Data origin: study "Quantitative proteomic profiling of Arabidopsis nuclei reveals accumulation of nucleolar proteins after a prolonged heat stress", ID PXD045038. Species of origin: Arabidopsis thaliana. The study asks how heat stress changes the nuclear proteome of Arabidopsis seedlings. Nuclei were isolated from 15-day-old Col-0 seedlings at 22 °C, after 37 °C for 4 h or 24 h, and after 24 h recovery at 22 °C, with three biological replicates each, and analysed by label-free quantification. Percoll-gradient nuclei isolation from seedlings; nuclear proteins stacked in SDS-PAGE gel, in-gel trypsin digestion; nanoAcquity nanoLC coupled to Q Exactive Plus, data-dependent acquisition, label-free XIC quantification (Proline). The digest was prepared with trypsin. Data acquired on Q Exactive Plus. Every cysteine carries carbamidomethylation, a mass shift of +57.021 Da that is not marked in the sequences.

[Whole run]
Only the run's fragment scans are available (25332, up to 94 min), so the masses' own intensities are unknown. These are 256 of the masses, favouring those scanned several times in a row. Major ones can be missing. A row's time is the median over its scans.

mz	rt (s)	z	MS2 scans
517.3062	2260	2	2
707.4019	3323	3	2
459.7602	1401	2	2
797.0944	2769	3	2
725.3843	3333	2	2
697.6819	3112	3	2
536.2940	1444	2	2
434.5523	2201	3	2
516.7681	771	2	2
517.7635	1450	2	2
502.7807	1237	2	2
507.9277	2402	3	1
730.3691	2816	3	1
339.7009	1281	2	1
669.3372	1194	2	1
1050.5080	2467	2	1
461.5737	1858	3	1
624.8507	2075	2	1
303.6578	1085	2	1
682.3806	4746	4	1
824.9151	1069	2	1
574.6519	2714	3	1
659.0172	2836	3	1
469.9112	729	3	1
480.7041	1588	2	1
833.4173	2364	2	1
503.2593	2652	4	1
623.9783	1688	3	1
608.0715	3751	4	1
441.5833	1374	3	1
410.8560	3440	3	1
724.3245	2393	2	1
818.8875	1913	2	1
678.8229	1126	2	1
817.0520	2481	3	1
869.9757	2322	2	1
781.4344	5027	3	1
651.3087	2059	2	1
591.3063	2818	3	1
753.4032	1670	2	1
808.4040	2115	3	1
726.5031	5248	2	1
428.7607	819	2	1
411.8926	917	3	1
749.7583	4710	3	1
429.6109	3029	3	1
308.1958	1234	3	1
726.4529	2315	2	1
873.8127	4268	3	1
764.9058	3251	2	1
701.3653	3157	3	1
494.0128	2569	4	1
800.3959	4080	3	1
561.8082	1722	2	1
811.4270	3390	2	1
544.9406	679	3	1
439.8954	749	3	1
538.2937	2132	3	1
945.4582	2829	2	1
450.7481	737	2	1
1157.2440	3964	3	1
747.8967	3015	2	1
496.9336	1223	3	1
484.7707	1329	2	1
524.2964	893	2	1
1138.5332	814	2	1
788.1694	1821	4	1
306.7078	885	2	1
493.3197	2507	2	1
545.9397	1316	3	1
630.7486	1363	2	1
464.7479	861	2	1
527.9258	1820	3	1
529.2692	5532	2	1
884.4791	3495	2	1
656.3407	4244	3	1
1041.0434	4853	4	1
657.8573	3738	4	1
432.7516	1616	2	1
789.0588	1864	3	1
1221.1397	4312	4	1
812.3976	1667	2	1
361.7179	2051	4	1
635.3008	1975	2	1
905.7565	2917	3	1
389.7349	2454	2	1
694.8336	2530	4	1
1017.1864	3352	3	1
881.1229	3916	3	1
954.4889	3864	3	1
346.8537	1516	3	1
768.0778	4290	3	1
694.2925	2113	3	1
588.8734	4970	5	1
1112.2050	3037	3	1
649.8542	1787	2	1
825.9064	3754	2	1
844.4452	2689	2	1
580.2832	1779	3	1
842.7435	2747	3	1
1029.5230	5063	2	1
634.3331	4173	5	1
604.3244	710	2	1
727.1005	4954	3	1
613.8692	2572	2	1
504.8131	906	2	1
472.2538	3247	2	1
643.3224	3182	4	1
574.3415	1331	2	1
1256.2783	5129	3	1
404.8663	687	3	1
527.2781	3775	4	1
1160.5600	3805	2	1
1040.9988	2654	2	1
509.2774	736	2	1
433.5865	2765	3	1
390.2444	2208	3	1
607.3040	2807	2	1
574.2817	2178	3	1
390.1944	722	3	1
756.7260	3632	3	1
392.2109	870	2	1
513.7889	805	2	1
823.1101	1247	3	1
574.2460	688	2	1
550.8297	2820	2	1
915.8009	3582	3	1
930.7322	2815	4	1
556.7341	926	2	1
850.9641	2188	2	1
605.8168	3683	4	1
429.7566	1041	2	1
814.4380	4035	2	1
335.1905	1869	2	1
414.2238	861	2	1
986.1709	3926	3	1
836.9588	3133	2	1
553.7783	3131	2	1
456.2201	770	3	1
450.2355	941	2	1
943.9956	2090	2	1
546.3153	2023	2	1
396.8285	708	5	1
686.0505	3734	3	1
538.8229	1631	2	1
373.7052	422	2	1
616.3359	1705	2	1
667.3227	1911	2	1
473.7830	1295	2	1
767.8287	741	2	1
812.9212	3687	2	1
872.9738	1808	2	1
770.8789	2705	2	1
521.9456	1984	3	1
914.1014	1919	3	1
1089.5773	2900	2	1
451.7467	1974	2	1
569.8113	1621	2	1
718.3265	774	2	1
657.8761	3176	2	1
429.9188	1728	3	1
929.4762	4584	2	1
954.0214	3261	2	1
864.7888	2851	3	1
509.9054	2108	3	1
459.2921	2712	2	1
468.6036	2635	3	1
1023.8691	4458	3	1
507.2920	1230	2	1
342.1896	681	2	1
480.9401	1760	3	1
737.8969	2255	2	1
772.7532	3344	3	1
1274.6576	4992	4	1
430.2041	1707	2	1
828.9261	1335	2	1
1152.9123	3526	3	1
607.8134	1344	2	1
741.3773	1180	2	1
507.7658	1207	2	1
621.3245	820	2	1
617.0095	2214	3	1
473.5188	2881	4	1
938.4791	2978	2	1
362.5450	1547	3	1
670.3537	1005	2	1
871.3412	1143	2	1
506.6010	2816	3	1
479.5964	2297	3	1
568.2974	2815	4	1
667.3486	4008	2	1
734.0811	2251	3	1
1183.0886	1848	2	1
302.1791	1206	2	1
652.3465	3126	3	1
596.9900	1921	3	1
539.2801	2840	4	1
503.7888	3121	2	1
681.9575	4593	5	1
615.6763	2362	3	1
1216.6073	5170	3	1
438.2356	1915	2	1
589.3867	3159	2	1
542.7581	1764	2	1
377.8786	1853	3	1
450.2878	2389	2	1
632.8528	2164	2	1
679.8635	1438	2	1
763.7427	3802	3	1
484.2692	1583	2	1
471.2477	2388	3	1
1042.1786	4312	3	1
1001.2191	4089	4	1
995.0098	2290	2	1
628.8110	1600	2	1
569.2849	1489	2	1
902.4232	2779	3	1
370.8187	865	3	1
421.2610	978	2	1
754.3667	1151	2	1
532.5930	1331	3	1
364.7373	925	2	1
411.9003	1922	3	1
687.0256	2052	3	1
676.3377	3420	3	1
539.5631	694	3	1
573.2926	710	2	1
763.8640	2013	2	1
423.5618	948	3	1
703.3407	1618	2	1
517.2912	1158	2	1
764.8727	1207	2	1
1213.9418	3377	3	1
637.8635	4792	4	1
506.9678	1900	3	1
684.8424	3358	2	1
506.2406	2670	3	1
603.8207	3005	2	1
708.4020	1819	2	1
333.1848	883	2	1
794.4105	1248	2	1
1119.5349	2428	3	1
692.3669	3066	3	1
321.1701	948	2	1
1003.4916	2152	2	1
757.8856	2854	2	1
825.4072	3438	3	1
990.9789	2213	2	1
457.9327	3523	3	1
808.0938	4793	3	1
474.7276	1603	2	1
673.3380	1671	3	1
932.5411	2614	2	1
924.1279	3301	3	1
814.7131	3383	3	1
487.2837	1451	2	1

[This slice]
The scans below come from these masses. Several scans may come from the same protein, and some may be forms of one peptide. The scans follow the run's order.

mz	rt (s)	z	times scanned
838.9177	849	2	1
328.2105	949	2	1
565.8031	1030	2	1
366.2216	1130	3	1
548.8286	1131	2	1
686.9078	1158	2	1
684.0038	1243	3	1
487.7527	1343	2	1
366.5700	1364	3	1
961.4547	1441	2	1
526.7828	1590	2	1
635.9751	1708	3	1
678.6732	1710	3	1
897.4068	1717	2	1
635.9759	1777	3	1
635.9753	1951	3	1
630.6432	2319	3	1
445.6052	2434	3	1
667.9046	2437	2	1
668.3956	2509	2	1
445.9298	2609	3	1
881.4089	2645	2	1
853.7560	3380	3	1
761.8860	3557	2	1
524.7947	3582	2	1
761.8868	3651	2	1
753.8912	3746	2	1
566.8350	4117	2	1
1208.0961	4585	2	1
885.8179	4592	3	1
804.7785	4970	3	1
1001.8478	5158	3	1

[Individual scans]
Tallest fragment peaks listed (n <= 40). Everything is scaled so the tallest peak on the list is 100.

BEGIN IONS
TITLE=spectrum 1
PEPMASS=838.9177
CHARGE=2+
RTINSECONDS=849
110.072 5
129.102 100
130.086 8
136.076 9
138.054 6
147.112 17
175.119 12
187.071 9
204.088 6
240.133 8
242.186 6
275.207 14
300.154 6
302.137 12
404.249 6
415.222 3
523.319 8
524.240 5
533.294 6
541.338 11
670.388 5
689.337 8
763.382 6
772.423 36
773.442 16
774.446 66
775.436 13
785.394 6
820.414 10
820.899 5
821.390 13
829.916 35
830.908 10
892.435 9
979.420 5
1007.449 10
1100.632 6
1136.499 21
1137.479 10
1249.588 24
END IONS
Call: EGLKLEDETEEEKK [99%]
From: Heat shock protein 90-1 (HSP90-1, P27323)
Fragment annotation: y1-18 (129.102), y1-17 (130.086), y1 (147.112), b2 (187.071), y2 (275.207), b3 (300.154), y3 (404.249), b5-18 (523.319), y4 (533.294), b5 (541.338), b6 (670.388), y11^2+ (689.337), y6 (763.382), b7 (785.394), precursor-18^2+ (829.916), y7 (892.435), y8 (1007.449), y9 (1136.499), y10 (1249.588)

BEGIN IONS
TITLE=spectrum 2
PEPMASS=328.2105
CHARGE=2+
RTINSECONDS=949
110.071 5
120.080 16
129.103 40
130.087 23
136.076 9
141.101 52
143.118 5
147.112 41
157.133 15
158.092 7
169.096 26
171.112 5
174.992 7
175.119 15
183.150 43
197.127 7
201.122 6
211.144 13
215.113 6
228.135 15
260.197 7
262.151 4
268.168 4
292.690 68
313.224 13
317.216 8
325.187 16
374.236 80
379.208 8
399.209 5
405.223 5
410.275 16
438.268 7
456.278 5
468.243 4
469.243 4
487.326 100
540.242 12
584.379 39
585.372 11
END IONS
Call: APLGGLK [99%]
From: Large ribosomal subunit protein uL30x (RPL7C, P60039) (or a close relative)
Fragment annotation: y1-18 (129.103), y1-17 (130.087), a2 (141.101), LG-28 internal (143.118), y1 (147.112), b2 (169.096), LG internal (171.112), PL-28 internal (183.150), PL internal (211.144), LGG internal (228.135), y2 (260.197), y6^2+ (292.690), y3 (317.216), PLGG internal (325.187), y4 (374.236), PLGGL internal (438.268), y5 (487.326), y6 (584.379)

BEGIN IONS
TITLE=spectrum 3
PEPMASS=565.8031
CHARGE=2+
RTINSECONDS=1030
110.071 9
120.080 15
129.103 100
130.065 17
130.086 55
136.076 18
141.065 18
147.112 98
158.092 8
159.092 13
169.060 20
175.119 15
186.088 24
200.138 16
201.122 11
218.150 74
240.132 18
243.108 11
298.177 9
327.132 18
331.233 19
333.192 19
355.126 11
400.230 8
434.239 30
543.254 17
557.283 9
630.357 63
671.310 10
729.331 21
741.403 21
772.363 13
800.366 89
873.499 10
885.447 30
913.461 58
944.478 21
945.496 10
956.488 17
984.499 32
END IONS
Call: RQEEWALAK [99%]
From: Large ribosomal subunit protein uL30x (RPL7C, P60039)
Fragment annotation: y1-18 (129.103), y1-17 (130.086), y1 (147.112), immonium W (159.092), y2-18 (200.138), y2-17 (201.122), y2 (218.150), y3 (331.233), b4 (543.254), precursor-17^2+ (557.283), b5 (729.331), b6 (800.366), b7 (913.461), y8-18 (956.488), b8 (984.499)
Likely also present: ANGEQPVTWK, 2+, precursor 565.29. Ions: b2 (186.088), b3 (243.108), y2 (333.192), y3 (434.239), y5 (630.357), y8 (944.478)

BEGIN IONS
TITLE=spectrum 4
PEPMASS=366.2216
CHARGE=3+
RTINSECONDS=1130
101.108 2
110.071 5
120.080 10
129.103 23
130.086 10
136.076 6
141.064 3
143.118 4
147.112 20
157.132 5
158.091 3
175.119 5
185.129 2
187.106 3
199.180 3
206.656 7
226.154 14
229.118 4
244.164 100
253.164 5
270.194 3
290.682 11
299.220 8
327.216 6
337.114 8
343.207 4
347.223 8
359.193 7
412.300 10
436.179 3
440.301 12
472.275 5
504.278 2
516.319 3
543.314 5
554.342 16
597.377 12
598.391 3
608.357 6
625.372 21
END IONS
Call: IRGINAIDPK [99%]
From: Large ribosomal subunit protein uL30x (RPL7C, P60039) (or a close relative)
Fragment annotation: immonium K (101.108), y1-18 (129.103), y1-17 (130.086), y1 (147.112), AI-28 internal (157.132), AI internal (185.129), y2-18 (226.154), ID internal (229.118), y2 (244.164), b2-17 (253.164), b2 (270.194), a3 (299.220), b3 (327.216), y3 (359.193), b4 (440.301), y4 (472.275), y5 (543.314), b5 (554.342), b6-17 (608.357), b6 (625.372)

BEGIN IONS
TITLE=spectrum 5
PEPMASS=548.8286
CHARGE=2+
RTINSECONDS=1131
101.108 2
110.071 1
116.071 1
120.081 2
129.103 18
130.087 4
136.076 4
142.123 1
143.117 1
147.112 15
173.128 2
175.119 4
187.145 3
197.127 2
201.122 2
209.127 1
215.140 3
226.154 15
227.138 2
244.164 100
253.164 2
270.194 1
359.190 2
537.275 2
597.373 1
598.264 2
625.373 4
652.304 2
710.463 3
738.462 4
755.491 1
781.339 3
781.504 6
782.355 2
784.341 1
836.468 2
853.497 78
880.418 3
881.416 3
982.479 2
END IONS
The same neutral mass as scan 4, at another charge and at about the same time. Recurring here: that scan's b2, b6, y1, y2 and y3.
Call: IRGINAIDPK [99%]
From: Large ribosomal subunit protein uL30x (RPL7C, P60039) (or a close relative)
Fragment annotation: immonium K (101.108), y1-18 (129.103), y1-17 (130.087), y1 (147.112), y2-18 (226.154), y2-17 (227.138), y2 (244.164), b2-17 (253.164), b2 (270.194), y3 (359.190), b6 (625.373), a7 (710.463), b7 (738.462), b8-17 (836.468), b8 (853.497)

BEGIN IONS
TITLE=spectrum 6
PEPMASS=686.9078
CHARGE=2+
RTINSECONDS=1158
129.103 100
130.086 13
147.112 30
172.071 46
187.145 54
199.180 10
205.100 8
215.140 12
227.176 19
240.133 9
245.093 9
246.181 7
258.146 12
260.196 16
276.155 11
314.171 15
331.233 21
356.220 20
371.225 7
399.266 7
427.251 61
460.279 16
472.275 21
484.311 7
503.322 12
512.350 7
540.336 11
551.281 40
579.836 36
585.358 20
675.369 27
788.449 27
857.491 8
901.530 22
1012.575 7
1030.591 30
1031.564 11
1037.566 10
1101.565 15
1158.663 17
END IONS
Call: TIKEILGDKVEK [99%]
From: Heat shock protein 90-1 (HSP90-1, P27323)
Fragment annotation: y1-18 (129.103), y1-17 (130.086), y1 (147.112), a2 (187.145), IL-28 internal (199.180), b2 (215.140), IL internal (227.176), y2-18 (258.146), y2 (276.155), EIL internal (356.220), IKE internal (371.225), b4 (472.275), IKEI internal (484.311), y4 (503.322), b10-18^2+ (540.336), y10^2+ (579.836), b5 (585.358), y6 (675.369), y7 (788.449), y8 (901.530), y9-18 (1012.575), y9 (1030.591), y10 (1158.663)

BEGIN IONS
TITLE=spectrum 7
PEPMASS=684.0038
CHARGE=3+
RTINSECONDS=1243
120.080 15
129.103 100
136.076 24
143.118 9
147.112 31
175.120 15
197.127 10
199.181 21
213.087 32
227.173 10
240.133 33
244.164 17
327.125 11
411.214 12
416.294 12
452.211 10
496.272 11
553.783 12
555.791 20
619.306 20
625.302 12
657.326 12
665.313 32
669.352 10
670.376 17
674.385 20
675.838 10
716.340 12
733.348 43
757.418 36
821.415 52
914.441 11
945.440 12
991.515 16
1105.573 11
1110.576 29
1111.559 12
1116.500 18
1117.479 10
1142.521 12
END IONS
Call: KTM[Oxidation]EINPDNGIM[Oxidation]EELRK [99%]
From: Heat shock protein 90-1 (HSP90-1, P27323)
Fragment annotation: y1-18 (129.103), y1 (147.112), y6^2+ (411.214), y3 (416.294), y8^2+ (496.272), b5 (619.306), b6-64 (669.352), y5 (674.385), y12^2+ (716.340), b6 (733.348), y6-64 (757.418), y6 (821.415), b8 (945.440), y8 (991.515), y9 (1105.573), b10 (1116.500)

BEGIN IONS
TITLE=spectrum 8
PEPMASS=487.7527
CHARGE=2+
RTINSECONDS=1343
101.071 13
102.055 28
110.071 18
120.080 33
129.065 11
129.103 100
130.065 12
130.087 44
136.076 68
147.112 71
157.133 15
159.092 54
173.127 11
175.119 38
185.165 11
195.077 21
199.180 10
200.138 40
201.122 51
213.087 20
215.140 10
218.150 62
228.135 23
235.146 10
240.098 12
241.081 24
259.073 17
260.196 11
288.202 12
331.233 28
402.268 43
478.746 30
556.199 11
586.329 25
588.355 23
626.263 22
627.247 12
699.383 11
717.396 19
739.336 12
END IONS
Compared with scan 3, the neutral mass is about 156.10 Da lighter. Recurring here: that scan's y1, y2 and y3.
Call: QEEWALAK [99%]
From: Large ribosomal subunit protein uL30x (RPL7C, P60039)
Fragment annotation: a1 (101.071), immonium E (102.055), y1-18 (129.103), y1-17 (130.087), y1 (147.112), immonium W (159.092), y2-18 (200.138), y2-17 (201.122), y2 (218.150), b2-18 (240.098), b2-17 (241.081), y3 (331.233), y4 (402.268), precursor-18^2+ (478.746), b4-17 (556.199), y5 (588.355), b5-18 (626.263), b5-17 (627.247), y6-18 (699.383), y6 (717.396), b6-18 (739.336)

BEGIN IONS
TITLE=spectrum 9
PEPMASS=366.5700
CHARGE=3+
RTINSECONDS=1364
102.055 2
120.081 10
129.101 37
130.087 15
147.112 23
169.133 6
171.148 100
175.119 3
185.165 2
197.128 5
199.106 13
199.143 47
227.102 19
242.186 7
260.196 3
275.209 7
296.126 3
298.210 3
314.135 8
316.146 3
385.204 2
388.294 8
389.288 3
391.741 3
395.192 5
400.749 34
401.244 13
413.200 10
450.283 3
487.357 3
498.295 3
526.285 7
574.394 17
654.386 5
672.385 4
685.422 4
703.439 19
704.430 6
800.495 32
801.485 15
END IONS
Call: VVVPESVLKK [99%]
From: Large ribosomal subunit protein uL30x (RPL7C, P60039) (or a close relative)
Fragment annotation: immonium E (102.055), y1-18 (129.101), y1-17 (130.087), y1 (147.112), VP-28 internal (169.133), a2 (171.148), VP internal (197.128), b2 (199.143), PE internal (227.102), LK internal (242.186), y2 (275.209), PES-18 internal (296.126), b3 (298.210), PES internal (314.135), y3 (388.294), y7-18^2+ (391.741), y7^2+ (400.749), y8^2+ (450.283), y4 (487.357), y5 (574.394), PESVLK internal (654.386), y6-18 (685.422), y6 (703.439), y7 (800.495)

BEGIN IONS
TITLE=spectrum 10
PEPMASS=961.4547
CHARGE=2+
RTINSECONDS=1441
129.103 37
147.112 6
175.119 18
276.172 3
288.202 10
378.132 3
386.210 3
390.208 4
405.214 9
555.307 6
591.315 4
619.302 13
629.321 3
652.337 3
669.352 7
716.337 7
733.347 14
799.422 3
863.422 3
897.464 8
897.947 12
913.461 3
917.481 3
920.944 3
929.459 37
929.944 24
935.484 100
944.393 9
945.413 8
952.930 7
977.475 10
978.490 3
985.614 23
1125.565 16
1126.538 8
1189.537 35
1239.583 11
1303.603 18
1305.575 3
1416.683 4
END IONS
Relative to scan 7, this peptide measures about 128.09 Da lighter. Shared peaks include that scan's b5 and b6. Shifted by that mass: that scan's y3 to 288.202 (y2 here), y8 to 863.422 (y7 here), y9 to 977.475 (y8 here).
Call: KTM[Oxidation]EINPDNGIM[Oxidation]EELR [90%]
From: Heat shock protein 90-1 (HSP90-1, P27323)
Fragment annotation: y1 (175.119), y2 (288.202), TM[Oxidation]E internal (378.132), b5-64 (555.307), a5 (591.315), b5 (619.302), y5-64 (629.321), b6-64 (669.352), b6-17 (716.337), b6 (733.347), y7-64 (799.422), y7 (863.422), b8 (945.413), precursor-17^2+ (952.930), y8 (977.475), y10 (1189.537), y11-64 (1239.583), y11 (1303.603), y12 (1416.683)

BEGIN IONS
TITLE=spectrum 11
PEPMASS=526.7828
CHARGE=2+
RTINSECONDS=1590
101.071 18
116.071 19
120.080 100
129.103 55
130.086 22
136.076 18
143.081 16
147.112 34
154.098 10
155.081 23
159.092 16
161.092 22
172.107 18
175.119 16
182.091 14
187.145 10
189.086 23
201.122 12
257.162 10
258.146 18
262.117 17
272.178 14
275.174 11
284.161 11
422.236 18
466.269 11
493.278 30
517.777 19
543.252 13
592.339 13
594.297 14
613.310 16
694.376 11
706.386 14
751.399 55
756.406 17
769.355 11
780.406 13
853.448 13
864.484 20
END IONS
Call: QAFNVAFQK [99%]
From: At5g45170 (At5g45170, Q6NMA9)
Fragment annotation: a1 (101.071), immonium F (120.080), y1-18 (129.103), y1-17 (130.086), y1 (147.112), a2 (172.107), b2-18 (182.091), y2-18 (257.162), y2-17 (258.146), FN internal (262.117), y2 (275.174), y3 (422.236), y4 (493.278), precursor-18^2+ (517.777), b5-17 (543.252), y5 (592.339), b6-18 (613.310), y6 (706.386), y7 (853.448)

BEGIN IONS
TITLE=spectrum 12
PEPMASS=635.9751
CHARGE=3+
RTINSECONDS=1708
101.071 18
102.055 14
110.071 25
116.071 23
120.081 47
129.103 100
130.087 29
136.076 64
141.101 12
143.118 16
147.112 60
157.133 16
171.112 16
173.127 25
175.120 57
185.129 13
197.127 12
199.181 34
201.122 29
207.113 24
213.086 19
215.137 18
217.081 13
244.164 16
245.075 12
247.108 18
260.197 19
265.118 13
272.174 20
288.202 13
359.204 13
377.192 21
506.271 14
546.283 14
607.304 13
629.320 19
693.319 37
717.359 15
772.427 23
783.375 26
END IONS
Against scan 10, this peptide measures about 15.99 Da lighter. Shared peaks include scan 10's y1 and y2. Shifted by that mass: that scan's b6 to 717.359.
Call: KTMEINPDNGIM[Oxidation]EELR [90%]
From: Heat shock protein 90-1 (HSP90-1, P27323)
Fragment annotation: immonium E (102.055), y1 (175.120), y2 (288.202), y4 (546.283), b11^2+ (607.304), y5-64 (629.320), y5 (693.319), b6 (717.359)

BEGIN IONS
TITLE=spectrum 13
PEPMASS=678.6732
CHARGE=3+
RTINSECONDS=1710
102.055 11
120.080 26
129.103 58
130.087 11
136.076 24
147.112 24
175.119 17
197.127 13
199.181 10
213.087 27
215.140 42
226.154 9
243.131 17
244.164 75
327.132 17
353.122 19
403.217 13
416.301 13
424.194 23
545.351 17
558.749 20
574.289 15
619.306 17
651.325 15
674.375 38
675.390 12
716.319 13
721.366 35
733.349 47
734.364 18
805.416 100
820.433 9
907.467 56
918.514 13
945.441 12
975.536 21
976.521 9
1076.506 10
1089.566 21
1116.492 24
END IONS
Against scan 7, the neutral mass is about 15.99 Da lighter. Shared peaks include scan 7's b5, b6, b8, b10, y1, y3 and y5. Shifted by that mass, divided by the ion's charge: that scan's y6 to 805.416, y6^2+ to 403.217, y8 to 975.536, y9 to 1089.566.
Call: KTM[Oxidation]EINPDNGIMEELRK [99%]
From: Heat shock protein 90-1 (HSP90-1, P27323)
Fragment annotation: immonium E (102.055), y1-18 (129.103), y1-17 (130.087), y1 (147.112), PD internal (213.087), EI internal (243.131), y6^2+ (403.217), y3 (416.301), y4 (545.351), b10^2+ (558.749), b5 (619.306), y11^2+ (651.325), y5 (674.375), b6-17 (716.319), b6 (733.349), y6 (805.416), y7 (918.514), b8 (945.441), y8 (975.536), y9 (1089.566), b10 (1116.492)

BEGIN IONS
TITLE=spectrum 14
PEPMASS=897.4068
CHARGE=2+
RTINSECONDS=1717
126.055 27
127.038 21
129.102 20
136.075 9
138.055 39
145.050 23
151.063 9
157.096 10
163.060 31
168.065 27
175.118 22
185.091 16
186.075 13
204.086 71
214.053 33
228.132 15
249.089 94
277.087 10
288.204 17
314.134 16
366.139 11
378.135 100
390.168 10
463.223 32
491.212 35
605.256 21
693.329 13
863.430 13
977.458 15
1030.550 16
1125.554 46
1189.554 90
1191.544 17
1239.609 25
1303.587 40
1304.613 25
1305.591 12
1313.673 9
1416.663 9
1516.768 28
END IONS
Relative to scan 12, the neutral mass is about 112.10 Da lighter. Recurring here: scan 12's y1, y2 and y5. Moved by the same mass: scan 12's b6 to 605.256 (b5 here).
Call: TM[Oxidation]EINPDNGIM[Oxidation]EELR [99%]
From: Heat shock protein 90-1 (HSP90-1, P27323)
Fragment annotation: y1 (175.118), b2-64 (185.091), IN internal (228.132), b2 (249.089), y2 (288.204), b3-64 (314.134), b3 (378.135), M[Oxidation]EI internal (390.168), a4 (463.223), b4 (491.212), b5 (605.256), y5 (693.329), y7 (863.430), y8 (977.458), y10-64 (1125.554), y10 (1189.554), y11 (1303.587), y12 (1416.663)

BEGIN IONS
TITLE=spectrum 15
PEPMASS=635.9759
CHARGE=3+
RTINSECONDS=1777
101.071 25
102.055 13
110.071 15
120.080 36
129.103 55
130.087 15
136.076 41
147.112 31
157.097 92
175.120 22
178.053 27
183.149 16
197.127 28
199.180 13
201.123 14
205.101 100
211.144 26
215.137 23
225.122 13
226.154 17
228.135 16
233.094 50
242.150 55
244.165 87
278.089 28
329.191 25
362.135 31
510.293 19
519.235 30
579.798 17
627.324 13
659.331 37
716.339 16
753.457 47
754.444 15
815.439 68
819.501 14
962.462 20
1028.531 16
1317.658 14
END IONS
Call: TMEINPDNGIM[Oxidation]EELRK [90%]
From: Heat shock protein 90-1 (HSP90-1, P27323)
Fragment annotation: immonium E (102.055), y1-18 (129.103), y1-17 (130.087), y1 (147.112), a2 (205.101), b2 (233.094), b3 (362.135), y11-64^2+ (627.324), y11^2+ (659.331), y12^2+ (716.339), y11 (1317.658)

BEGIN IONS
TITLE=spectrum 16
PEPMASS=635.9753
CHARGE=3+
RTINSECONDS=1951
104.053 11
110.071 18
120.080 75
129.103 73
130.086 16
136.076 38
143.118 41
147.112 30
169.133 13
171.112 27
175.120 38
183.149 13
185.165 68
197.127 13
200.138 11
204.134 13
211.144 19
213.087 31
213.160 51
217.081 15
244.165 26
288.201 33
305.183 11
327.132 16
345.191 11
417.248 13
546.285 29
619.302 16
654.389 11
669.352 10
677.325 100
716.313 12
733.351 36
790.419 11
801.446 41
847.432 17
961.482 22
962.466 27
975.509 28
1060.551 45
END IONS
Same precursor as scan 12, but 4 min later. A modification may sit on another residue here, which would move the fragments between the two sites. The peaks in common include that scan's y1, y2 and y4.
Call: KTM[Oxidation]EINPDNGIMEELR [99%]
From: Heat shock protein 90-1 (HSP90-1, P27323)
Fragment annotation: immonium M (104.053), y1 (175.120), y2 (288.201), y3 (417.248), y4 (546.285), b5 (619.302), b6-64 (669.352), y5 (677.325), b6 (733.351), y6 (790.419), y7 (847.432), y8 (961.482)

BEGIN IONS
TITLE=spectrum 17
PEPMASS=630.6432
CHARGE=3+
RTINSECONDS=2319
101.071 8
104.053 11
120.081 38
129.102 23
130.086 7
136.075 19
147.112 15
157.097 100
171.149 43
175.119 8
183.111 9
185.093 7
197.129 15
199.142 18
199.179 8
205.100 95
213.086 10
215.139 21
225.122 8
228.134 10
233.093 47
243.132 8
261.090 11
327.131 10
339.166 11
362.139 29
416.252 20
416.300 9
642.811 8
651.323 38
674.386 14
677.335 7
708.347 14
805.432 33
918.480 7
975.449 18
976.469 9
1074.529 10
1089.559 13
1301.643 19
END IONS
Against scan 15, the neutral mass is about 16.00 Da lighter. Recurring here: that scan's b2, b3 and y1. Shifted by that mass, divided by the ion's charge: scan 15's y11 to 1301.643, y11^2+ to 651.323, y12^2+ to 708.347.
Call: TMEINPDNGIMEELRK [99%]
From: Heat shock protein 90-1 (HSP90-1, P27323)
Fragment annotation: immonium M (104.053), y1-18 (129.102), y1-17 (130.086), y1 (147.112), PD-28 internal (185.093), a2 (205.100), PD internal (213.086), EI-28 internal (215.139), EI-18 internal (225.122), IN internal (228.134), b2 (233.093), EI internal (243.132), ME internal (261.090), NPD internal (327.131), b3 (362.139), y3 (416.300), y11-17^2+ (642.811), y11^2+ (651.323), y5 (674.386), y12^2+ (708.347), y6 (805.432), y9 (1089.559), y11 (1301.643)

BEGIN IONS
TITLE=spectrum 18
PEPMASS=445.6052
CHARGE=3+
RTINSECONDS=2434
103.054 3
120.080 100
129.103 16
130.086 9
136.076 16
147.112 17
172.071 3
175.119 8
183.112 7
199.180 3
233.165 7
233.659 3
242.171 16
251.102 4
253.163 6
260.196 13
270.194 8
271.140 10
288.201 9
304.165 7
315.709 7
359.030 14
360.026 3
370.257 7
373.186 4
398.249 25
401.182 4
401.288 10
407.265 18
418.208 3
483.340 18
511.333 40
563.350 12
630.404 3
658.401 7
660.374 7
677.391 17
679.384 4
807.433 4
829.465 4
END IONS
Call: LRQIFNGVFLK [99%]
From: Large ribosomal subunit protein uL30x (RPL7C, P60039) (or a close relative)
Fragment annotation: immonium F (120.080), y1-18 (129.103), y1-17 (130.086), y1 (147.112), NG internal (172.071), b2-17 (253.163), y2 (260.196), b2 (270.194), NGV internal (271.140), GVF internal (304.165), a3 (370.257), b3 (398.249), y3 (407.265), FNGV internal (418.208), a4 (483.340), b4 (511.333), y5 (563.350), a5 (630.404), b5 (658.401), y6-17 (660.374), y6 (677.391), y7-17 (807.433), b7 (829.465)

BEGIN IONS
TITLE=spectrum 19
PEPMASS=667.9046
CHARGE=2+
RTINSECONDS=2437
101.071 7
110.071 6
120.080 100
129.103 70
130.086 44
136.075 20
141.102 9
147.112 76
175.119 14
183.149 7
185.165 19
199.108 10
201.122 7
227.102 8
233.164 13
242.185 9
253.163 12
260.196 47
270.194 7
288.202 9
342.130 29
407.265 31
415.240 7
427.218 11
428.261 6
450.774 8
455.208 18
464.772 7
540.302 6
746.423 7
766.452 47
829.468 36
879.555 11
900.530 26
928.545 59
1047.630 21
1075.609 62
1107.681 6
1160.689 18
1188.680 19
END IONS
Same neutral mass as scan 18, in a different charge state and at about the same time. Shared peaks include scan 18's b2, b7, y1, y2 and y3.
Call: LRQIFNGVFLK [99%]
From: Large ribosomal subunit protein uL30x (RPL7C, P60039) (or a close relative)
Fragment annotation: immonium Q (101.071), immonium F (120.080), y1-18 (129.103), y1-17 (130.086), y1 (147.112), y2-18 (242.185), b2-17 (253.163), y2 (260.196), b2 (270.194), y3 (407.265), b7^2+ (415.240), b8^2+ (464.772), b7 (829.468), b8 (928.545), b9 (1075.609), a10 (1160.689), b10 (1188.680)

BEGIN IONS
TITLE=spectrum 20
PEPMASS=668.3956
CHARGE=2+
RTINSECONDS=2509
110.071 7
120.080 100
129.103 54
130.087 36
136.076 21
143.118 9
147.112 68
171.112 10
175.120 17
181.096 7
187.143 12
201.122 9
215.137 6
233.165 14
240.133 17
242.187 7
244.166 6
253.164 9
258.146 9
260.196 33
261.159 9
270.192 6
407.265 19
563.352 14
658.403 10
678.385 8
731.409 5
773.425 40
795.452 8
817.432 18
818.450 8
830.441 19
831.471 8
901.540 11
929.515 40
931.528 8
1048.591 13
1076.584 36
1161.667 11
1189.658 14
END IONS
Relative to scan 19, this peptide measures about 0.98 Da heavier. Shared peaks include scan 19's b2, y1, y2 and y3. Moved by the same mass: scan 19's b7 to 830.441, b8 to 929.515, b9 to 1076.584, b10 to 1189.658.
Call: LRQIFN[Deamidated]GVFLK [99%]
From: Large ribosomal subunit protein uL30x (RPL7C, P60039) (or a close relative)
Fragment annotation: immonium F (120.080), y1-18 (129.103), y1-17 (130.087), y1 (147.112), IF-28 internal (233.165), y2-18 (242.187), b2-17 (253.164), y2 (260.196), IF internal (261.159), b2 (270.192), y3 (407.265), y5 (563.352), b5 (658.403), y6 (678.385), b6 (773.425), b7 (830.441), b8 (929.515), a9 (1048.591), b9 (1076.584), a10 (1161.667), b10 (1189.658)

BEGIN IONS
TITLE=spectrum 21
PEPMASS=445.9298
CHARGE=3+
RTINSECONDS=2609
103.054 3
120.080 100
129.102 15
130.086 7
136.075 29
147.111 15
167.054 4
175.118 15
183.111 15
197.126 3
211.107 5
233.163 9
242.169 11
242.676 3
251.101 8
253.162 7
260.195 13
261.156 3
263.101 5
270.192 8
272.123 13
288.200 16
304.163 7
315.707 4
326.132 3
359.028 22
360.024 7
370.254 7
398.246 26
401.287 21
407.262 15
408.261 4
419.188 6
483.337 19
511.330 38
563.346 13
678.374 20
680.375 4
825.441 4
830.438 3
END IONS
The same neutral mass as scan 20, at another charge, but 2 min later. The peaks in common include that scan's b2, b7, y1, y2, y3, y5 and y6.
Call: LRQIFN[Deamidated]GVFLK [99%]
From: Large ribosomal subunit protein uL30x (RPL7C, P60039) (or a close relative)
Fragment annotation: immonium F (120.080), y1-18 (129.102), y1-17 (130.086), y1 (147.111), IF-28 internal (233.163), b2-17 (253.162), y2 (260.195), IF internal (261.156), FN[Deamidated] internal (263.101), b2 (270.192), N[Deamidated]GV internal (272.123), GVF internal (304.163), a3 (370.254), b3 (398.246), y3 (407.262), FN[Deamidated]GV internal (419.188), a4 (483.337), b4 (511.330), y5 (563.346), y6 (678.374), y7 (825.441), b7 (830.438)

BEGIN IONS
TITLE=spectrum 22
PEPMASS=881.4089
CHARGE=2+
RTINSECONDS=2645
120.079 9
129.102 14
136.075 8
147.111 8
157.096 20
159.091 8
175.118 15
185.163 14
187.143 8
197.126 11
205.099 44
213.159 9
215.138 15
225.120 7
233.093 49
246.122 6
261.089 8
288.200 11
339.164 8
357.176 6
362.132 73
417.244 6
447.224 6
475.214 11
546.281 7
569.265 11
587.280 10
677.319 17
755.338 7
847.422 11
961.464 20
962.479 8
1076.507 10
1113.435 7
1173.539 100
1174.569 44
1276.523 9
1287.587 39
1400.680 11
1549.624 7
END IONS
Against scan 17, the neutral mass is about 128.10 Da lighter. The peaks in common include scan 17's b2 and b3. Moved by the same mass: that scan's y3 to 288.200 (y2 here), y5 to 546.281 (y4 here), y6 to 677.319 (y5 here), y9 to 961.464 (y8 here), y11 to 1173.539 (y10 here).
Call: TMEINPDNGIMEELR [99%]
From: Heat shock protein 90-1 (HSP90-1, P27323)
Fragment annotation: y1 (175.118), a2 (205.099), b2 (233.093), ME internal (261.089), y2 (288.200), b3 (362.132), y3 (417.244), a4 (447.224), b4 (475.214), y4 (546.281), y10^2+ (587.280), y5 (677.319), y7 (847.422), y8 (961.464), y9 (1076.507), y10 (1173.539), y11 (1287.587), y12 (1400.680)

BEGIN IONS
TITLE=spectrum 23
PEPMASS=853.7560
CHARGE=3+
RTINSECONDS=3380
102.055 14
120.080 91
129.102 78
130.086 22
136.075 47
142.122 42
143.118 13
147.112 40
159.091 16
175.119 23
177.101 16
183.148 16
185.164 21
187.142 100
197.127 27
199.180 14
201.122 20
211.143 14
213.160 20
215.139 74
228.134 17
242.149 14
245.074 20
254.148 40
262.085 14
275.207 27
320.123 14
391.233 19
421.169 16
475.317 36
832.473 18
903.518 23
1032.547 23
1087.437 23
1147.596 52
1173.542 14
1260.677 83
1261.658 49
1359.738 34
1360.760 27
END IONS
Call: ITGFDEYM[Oxidation]NLVLDEAEEVSIKK [99%]
From: Diacylglycerol kinase (AT9943_LOCUS17115, A0A7G2F795)
Fragment annotation: immonium E (102.055), immonium F (120.080), y1-18 (129.102), y1-17 (130.086), immonium Y (136.075), y1 (147.112), LV-28 internal (185.164), a2 (187.142), b2-18 (197.127), SI internal (201.122), LV internal (213.160), b2 (215.139), NL internal (228.134), DE internal (245.074), b3-18 (254.148), M[Oxidation]N internal (262.085), y2 (275.207), GFD internal (320.123), TGFD internal (421.169), y4 (475.317), y7 (832.473), y8 (903.518), y9 (1032.547), b9 (1087.437), y10 (1147.596), y11 (1260.677), y12 (1359.738)

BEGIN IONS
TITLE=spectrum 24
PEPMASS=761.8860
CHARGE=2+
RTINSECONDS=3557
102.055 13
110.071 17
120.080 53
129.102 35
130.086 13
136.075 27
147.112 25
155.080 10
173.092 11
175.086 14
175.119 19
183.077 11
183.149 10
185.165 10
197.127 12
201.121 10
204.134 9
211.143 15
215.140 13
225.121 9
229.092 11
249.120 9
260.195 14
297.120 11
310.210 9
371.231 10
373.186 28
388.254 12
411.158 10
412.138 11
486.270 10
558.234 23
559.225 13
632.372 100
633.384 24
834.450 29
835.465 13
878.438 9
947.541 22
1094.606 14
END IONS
Call: EANNFLW[Oxidation]PFQLK [90%]
From: Large ribosomal subunit protein uL30x (RPL7C, P60039) (or a close relative)
Fragment annotation: a1 (102.055), immonium F (120.080), y1-18 (129.102), y1-17 (130.086), y1 (147.112), a2 (173.092), b2-18 (183.077), NN internal (229.092), y2 (260.195), b3-18 (297.120), y3-17 (371.231), PFQ internal (373.186), y3 (388.254), b4-18 (411.158), PFQL internal (486.270), b5-18 (558.234), y5 (632.372), y6 (834.450), y7 (947.541), y8 (1094.606)

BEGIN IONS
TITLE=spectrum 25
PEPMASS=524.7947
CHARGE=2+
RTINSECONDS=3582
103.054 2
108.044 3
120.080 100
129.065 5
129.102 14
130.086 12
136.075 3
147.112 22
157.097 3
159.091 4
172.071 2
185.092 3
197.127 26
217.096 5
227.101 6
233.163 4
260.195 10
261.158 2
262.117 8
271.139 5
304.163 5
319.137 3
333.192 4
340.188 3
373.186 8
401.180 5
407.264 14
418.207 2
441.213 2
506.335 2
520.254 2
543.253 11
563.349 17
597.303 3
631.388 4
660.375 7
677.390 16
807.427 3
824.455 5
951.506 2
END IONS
Relative to scan 18, the neutral mass is about 286.22 Da lighter. Shared peaks include scan 18's y1, y2, y3, y5 and y6. Shifted by that mass: scan 18's b7 to 543.253 (b5 here).
Call: [Gln->pyro-Glu]-QIFNGVFLK [99%]
From: Large ribosomal subunit protein uL30x (RPL7C, P60039) (or a close relative)
Fragment annotation: immonium F (120.080), y1-18 (129.102), y1-17 (130.086), y1 (147.112), GV internal (157.097), NG internal (172.071), a2 (197.127), IF-28 internal (233.163), y2 (260.195), IF internal (261.158), FN internal (262.117), NGV internal (271.139), GVF internal (304.163), FNG internal (319.137), y3 (407.264), FNGV internal (418.207), y4 (506.335), b5 (543.253), y5 (563.349), y6-17 (660.375), y6 (677.390), y7-17 (807.427), y7 (824.455)

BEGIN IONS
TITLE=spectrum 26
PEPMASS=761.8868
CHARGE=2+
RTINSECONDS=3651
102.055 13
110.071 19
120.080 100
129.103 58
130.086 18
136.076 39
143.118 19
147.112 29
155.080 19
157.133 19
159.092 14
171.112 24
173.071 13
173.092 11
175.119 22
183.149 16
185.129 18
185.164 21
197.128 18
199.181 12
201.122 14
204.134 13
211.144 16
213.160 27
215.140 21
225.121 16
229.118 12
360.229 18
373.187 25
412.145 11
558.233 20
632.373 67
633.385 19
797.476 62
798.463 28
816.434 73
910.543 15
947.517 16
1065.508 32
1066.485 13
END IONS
Call: EANNFLW[Oxidation]PFQLK [40%]
From: Large ribosomal subunit protein uL30x (RPL7C, P60039) (or a close relative), if the peptide is right
Fragment annotation: a1 (102.055), immonium F (120.080), y1-18 (129.103), y1-17 (130.086), y1 (147.112), immonium W (159.092), a2 (173.092), PFQ internal (373.187), b4-17 (412.145), b5-18 (558.233), y5 (632.373), y7 (947.517)

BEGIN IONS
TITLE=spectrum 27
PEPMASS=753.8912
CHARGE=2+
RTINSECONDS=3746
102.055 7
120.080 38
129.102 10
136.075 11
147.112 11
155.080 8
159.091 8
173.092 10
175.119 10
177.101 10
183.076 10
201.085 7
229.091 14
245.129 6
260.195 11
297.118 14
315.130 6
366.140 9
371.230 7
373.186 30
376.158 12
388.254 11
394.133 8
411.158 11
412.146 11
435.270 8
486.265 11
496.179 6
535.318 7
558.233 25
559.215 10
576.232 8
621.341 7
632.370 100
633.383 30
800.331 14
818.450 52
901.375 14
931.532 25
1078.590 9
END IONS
Relative to scan 24, the neutral mass is about 15.99 Da lighter. The peaks in common include scan 24's y1, y2, y3 and y5. Shifted by that mass: that scan's y6 to 818.450, y7 to 931.532.
Call: EANNFLWPFQLK [99%]
From: Large ribosomal subunit protein uL30x (RPL7C, P60039) (or a close relative)
Fragment annotation: a1 (102.055), immonium F (120.080), y1-18 (129.102), y1 (147.112), immonium W (159.091), a2 (173.092), b2-18 (183.076), b2 (201.085), NN internal (229.091), y2 (260.195), b3-18 (297.118), b3 (315.130), y3-17 (371.230), PFQ internal (373.186), NNF internal (376.158), y3 (388.254), b4-18 (411.158), b4-17 (412.146), PFQL internal (486.265), y4 (535.318), b5-18 (558.233), b5-17 (559.215), b5 (576.232), y5 (632.370), y6 (818.450), y7 (931.532), y8 (1078.590)

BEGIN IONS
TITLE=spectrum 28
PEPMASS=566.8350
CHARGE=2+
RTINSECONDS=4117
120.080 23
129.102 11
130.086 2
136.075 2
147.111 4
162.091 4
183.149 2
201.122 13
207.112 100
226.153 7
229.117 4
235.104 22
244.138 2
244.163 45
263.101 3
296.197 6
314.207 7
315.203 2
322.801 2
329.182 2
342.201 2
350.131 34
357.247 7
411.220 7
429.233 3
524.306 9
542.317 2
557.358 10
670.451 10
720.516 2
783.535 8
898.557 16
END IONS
Call: SFDLLSLLPK [99%]
From: 5-methyltetrahydropteroyltriglutamate--homocysteine methyltransferase 2 (MS2, Q9SRV5)
Fragment annotation: immonium F (120.080), y1-18 (129.102), y1-17 (130.086), y1 (147.111), LS internal (201.122), a2 (207.112), y2-18 (226.153), DL internal (229.117), b2 (235.104), y2 (244.163), FD internal (263.101), DLL internal (342.201), b3 (350.131), y3 (357.247), DLLS internal (429.233), y5 (557.358), y6 (670.451), y7 (783.535), y8 (898.557)

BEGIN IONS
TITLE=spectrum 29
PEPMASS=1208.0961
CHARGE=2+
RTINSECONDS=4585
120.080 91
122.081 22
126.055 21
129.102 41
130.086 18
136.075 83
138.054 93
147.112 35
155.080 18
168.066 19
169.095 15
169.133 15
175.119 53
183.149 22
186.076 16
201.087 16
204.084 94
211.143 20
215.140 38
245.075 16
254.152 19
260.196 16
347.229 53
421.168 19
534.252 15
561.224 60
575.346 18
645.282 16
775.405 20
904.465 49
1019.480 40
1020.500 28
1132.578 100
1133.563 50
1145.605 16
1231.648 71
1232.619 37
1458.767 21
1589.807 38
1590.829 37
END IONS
Call: ITGFDEYMNLVLDEAEEVSIK [90%]
From: Diacylglycerol kinase (AT9943_LOCUS17115, A0A7G2F795)
Fragment annotation: immonium F (120.080), y1-18 (129.102), y1-17 (130.086), immonium Y (136.075), y1 (147.112), EA internal (201.087), b2 (215.140), DE internal (245.075), b3-18 (254.152), y2 (260.196), y3 (347.229), b5 (534.252), y5 (575.346), b6-18 (645.282), y7 (775.405), y8 (904.465), y9 (1019.480), y10 (1132.578), y11 (1231.648), y13 (1458.767), y14 (1589.807)

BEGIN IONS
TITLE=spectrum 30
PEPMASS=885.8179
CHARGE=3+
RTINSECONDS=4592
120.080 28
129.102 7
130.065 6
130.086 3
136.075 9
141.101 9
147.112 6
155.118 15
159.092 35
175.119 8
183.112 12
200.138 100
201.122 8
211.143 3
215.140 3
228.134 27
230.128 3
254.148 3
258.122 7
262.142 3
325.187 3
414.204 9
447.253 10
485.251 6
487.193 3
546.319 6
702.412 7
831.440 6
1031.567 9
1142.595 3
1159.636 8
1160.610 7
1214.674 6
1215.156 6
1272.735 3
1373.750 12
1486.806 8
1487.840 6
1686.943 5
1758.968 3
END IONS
Call: NIWANDLAASLITLQSLEGVVGKDK [99%]
From: 5-methyltetrahydropteroyltriglutamate--homocysteine methyltransferase 2 (MS2, Q9SRV5)
Fragment annotation: y1-18 (129.102), y1-17 (130.086), y1 (147.112), immonium W (159.092), SL-18 internal (183.112), a2 (200.138), SL internal (201.122), IT internal (215.140), b2 (228.134), WA-28 internal (230.128), WA internal (258.122), y2 (262.142), y4 (447.253), b4 (485.251), WAND internal (487.193), y5 (546.319), y7 (702.412), y10 (1031.567), y11-17 (1142.595), y11 (1159.636), y23^2+ (1214.674), y12 (1272.735), y13 (1373.750), y16 (1686.943)

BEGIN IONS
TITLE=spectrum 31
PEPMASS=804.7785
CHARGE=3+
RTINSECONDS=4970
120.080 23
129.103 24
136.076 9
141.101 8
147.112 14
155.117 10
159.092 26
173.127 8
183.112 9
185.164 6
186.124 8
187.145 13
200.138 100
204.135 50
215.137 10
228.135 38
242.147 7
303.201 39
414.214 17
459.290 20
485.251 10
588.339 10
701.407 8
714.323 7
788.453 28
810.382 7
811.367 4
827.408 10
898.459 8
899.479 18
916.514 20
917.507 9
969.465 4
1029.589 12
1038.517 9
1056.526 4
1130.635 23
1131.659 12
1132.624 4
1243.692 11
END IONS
Against scan 30, this peptide measures about 243.12 Da lighter. The peaks in common include that scan's b2, b4 and y1. Shifted by that mass: scan 30's y4 to 204.135 (y2 here), y5 to 303.201 (y3 here), y7 to 459.290 (y5 here), y10 to 788.453 (y8 here), y11 to 916.514 (y9 here).
Call: NIWANDLAASLITLQSLEGVVGK [99%]
From: 5-methyltetrahydropteroyltriglutamate--homocysteine methyltransferase 2 (MS2, Q9SRV5)
Fragment annotation: y1-18 (129.103), y1 (147.112), immonium W (159.092), y2-18 (186.124), a2 (200.138), y2 (204.135), b2 (228.135), y3 (303.201), b3 (414.214), y5 (459.290), b4 (485.251), y6 (588.339), y7 (701.407), b6 (714.323), y8 (788.453), b7-17 (810.382), b7 (827.408), b8 (898.459), y9-17 (899.479), y9 (916.514), b9 (969.465), y10 (1029.589), b10-18 (1038.517), b10 (1056.526), y11 (1130.635)

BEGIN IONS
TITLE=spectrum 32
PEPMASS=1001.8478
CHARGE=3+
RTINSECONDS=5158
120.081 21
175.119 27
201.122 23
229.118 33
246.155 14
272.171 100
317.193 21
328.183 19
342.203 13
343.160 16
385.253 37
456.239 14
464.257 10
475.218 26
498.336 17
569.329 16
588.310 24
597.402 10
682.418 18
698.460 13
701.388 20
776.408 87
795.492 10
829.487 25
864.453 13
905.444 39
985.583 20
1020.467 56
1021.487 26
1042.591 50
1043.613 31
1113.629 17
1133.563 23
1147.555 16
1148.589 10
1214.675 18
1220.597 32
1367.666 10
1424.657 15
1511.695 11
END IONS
Call: DLVM[Oxidation]LLYETALLTSGFSLDEPNTFAAR [90%]
From: Heat shock protein 90-1 (HSP90-1, P27323)
Fragment annotation: immonium F (120.081), y1 (175.119), a2 (201.122), b2 (229.118), y2 (246.155), y3 (317.193), b3 (328.183), y4 (464.257), b4 (475.218), b5 (588.310), b6 (701.388), y7 (776.408), b7 (864.453), y8 (905.444), y9 (1020.467), y10 (1133.563), b10-18 (1147.555), y11 (1220.597), y12 (1367.666), y13 (1424.657), y14 (1511.695)

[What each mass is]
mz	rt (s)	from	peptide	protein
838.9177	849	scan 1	EGLKLEDETEEEKK	HSP90-1
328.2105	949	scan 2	APLGGLK	RPL7C (or a close relative)
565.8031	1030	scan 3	RQEEWALAK	RPL7C
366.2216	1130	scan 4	IRGINAIDPK	RPL7C (or a close relative)
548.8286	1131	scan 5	IRGINAIDPK	RPL7C (or a close relative)
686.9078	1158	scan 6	TIKEILGDKVEK	HSP90-1
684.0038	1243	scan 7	KTM[Oxidation]EINPDNGIM[Oxidation]EELRK	HSP90-1
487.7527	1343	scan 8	QEEWALAK	RPL7C
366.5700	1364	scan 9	VVVPESVLKK	RPL7C (or a close relative)
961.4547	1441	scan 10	KTM[Oxidation]EINPDNGIM[Oxidation]EELR	HSP90-1
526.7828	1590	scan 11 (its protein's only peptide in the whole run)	QAFNVAFQK	At5g45170 (Q6NMA9) (rests on one peptide)
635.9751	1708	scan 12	KTMEINPDNGIM[Oxidation]EELR	HSP90-1
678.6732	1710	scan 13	KTM[Oxidation]EINPDNGIMEELRK	HSP90-1
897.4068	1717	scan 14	TM[Oxidation]EINPDNGIM[Oxidation]EELR	HSP90-1
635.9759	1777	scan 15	TMEINPDNGIM[Oxidation]EELRK	HSP90-1
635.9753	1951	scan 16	KTM[Oxidation]EINPDNGIMEELR	HSP90-1
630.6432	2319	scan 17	TMEINPDNGIMEELRK	HSP90-1
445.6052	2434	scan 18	LRQIFNGVFLK	RPL7C (or a close relative)
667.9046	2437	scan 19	LRQIFNGVFLK	RPL7C (or a close relative)
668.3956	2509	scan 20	LRQIFN[Deamidated]GVFLK	RPL7C (or a close relative)
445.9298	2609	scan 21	LRQIFN[Deamidated]GVFLK	RPL7C (or a close relative)
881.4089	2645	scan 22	TMEINPDNGIMEELR	HSP90-1
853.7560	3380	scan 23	ITGFDEYM[Oxidation]NLVLDEAEEVSIKK	Diacylglycerol kinase (A0A7G2F795)
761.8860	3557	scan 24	EANNFLW[Oxidation]PFQLK	RPL7C (or a close relative)
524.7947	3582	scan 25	[Gln->pyro-Glu]-QIFNGVFLK	RPL7C (or a close relative)
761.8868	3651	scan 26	EANNFLW[Oxidation]PFQLK (only a guess)	RPL7C (or a close relative), if the peptide is right
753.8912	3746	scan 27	EANNFLWPFQLK	RPL7C (or a close relative)
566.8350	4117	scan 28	SFDLLSLLPK	MS2
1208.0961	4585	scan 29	ITGFDEYMNLVLDEAEEVSIK	Diacylglycerol kinase (A0A7G2F795)
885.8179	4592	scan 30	NIWANDLAASLITLQSLEGVVGKDK	MS2
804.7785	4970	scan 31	NIWANDLAASLITLQSLEGVVGK	MS2
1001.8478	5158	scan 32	DLVM[Oxidation]LLYETALLTSGFSLDEPNTFAAR	HSP90-1

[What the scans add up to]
- Scans 1, 6, 7, 10, 12, 13, 14, 15, 16, 17, 22 and 32: 7 peptides of Heat shock protein 90-1 (HSP90-1, P27323). These scans cover residues 519-532, 547-558, 605-621 and 634-660 of its 700 residues.
- Scans 2, 3, 4, 5, 8, 9, 18, 19, 20, 21, 24, 25 and 27: 8 peptides of Large ribosomal subunit protein uL30x (RPL7C, P60039). These scans cover residues 6-15, 18-26, 89-98, 108-118 and 197-215 of its 242 residues. 6 of the peptides could also come from a close relative. Scan 26 may belong here too.
- Scans 23 and 29: 2 peptides of Diacylglycerol kinase (AT9943_LOCUS17115, A0A7G2F795). These scans cover residues 512-533 of its 557 residues.
- Scans 28, 30 and 31: 3 peptides of 5-methyltetrahydropteroyltriglutamate--homocysteine methyltransferase 2 (MS2, Q9SRV5). These scans cover residues 174-183 and 297-321 of its 765 residues.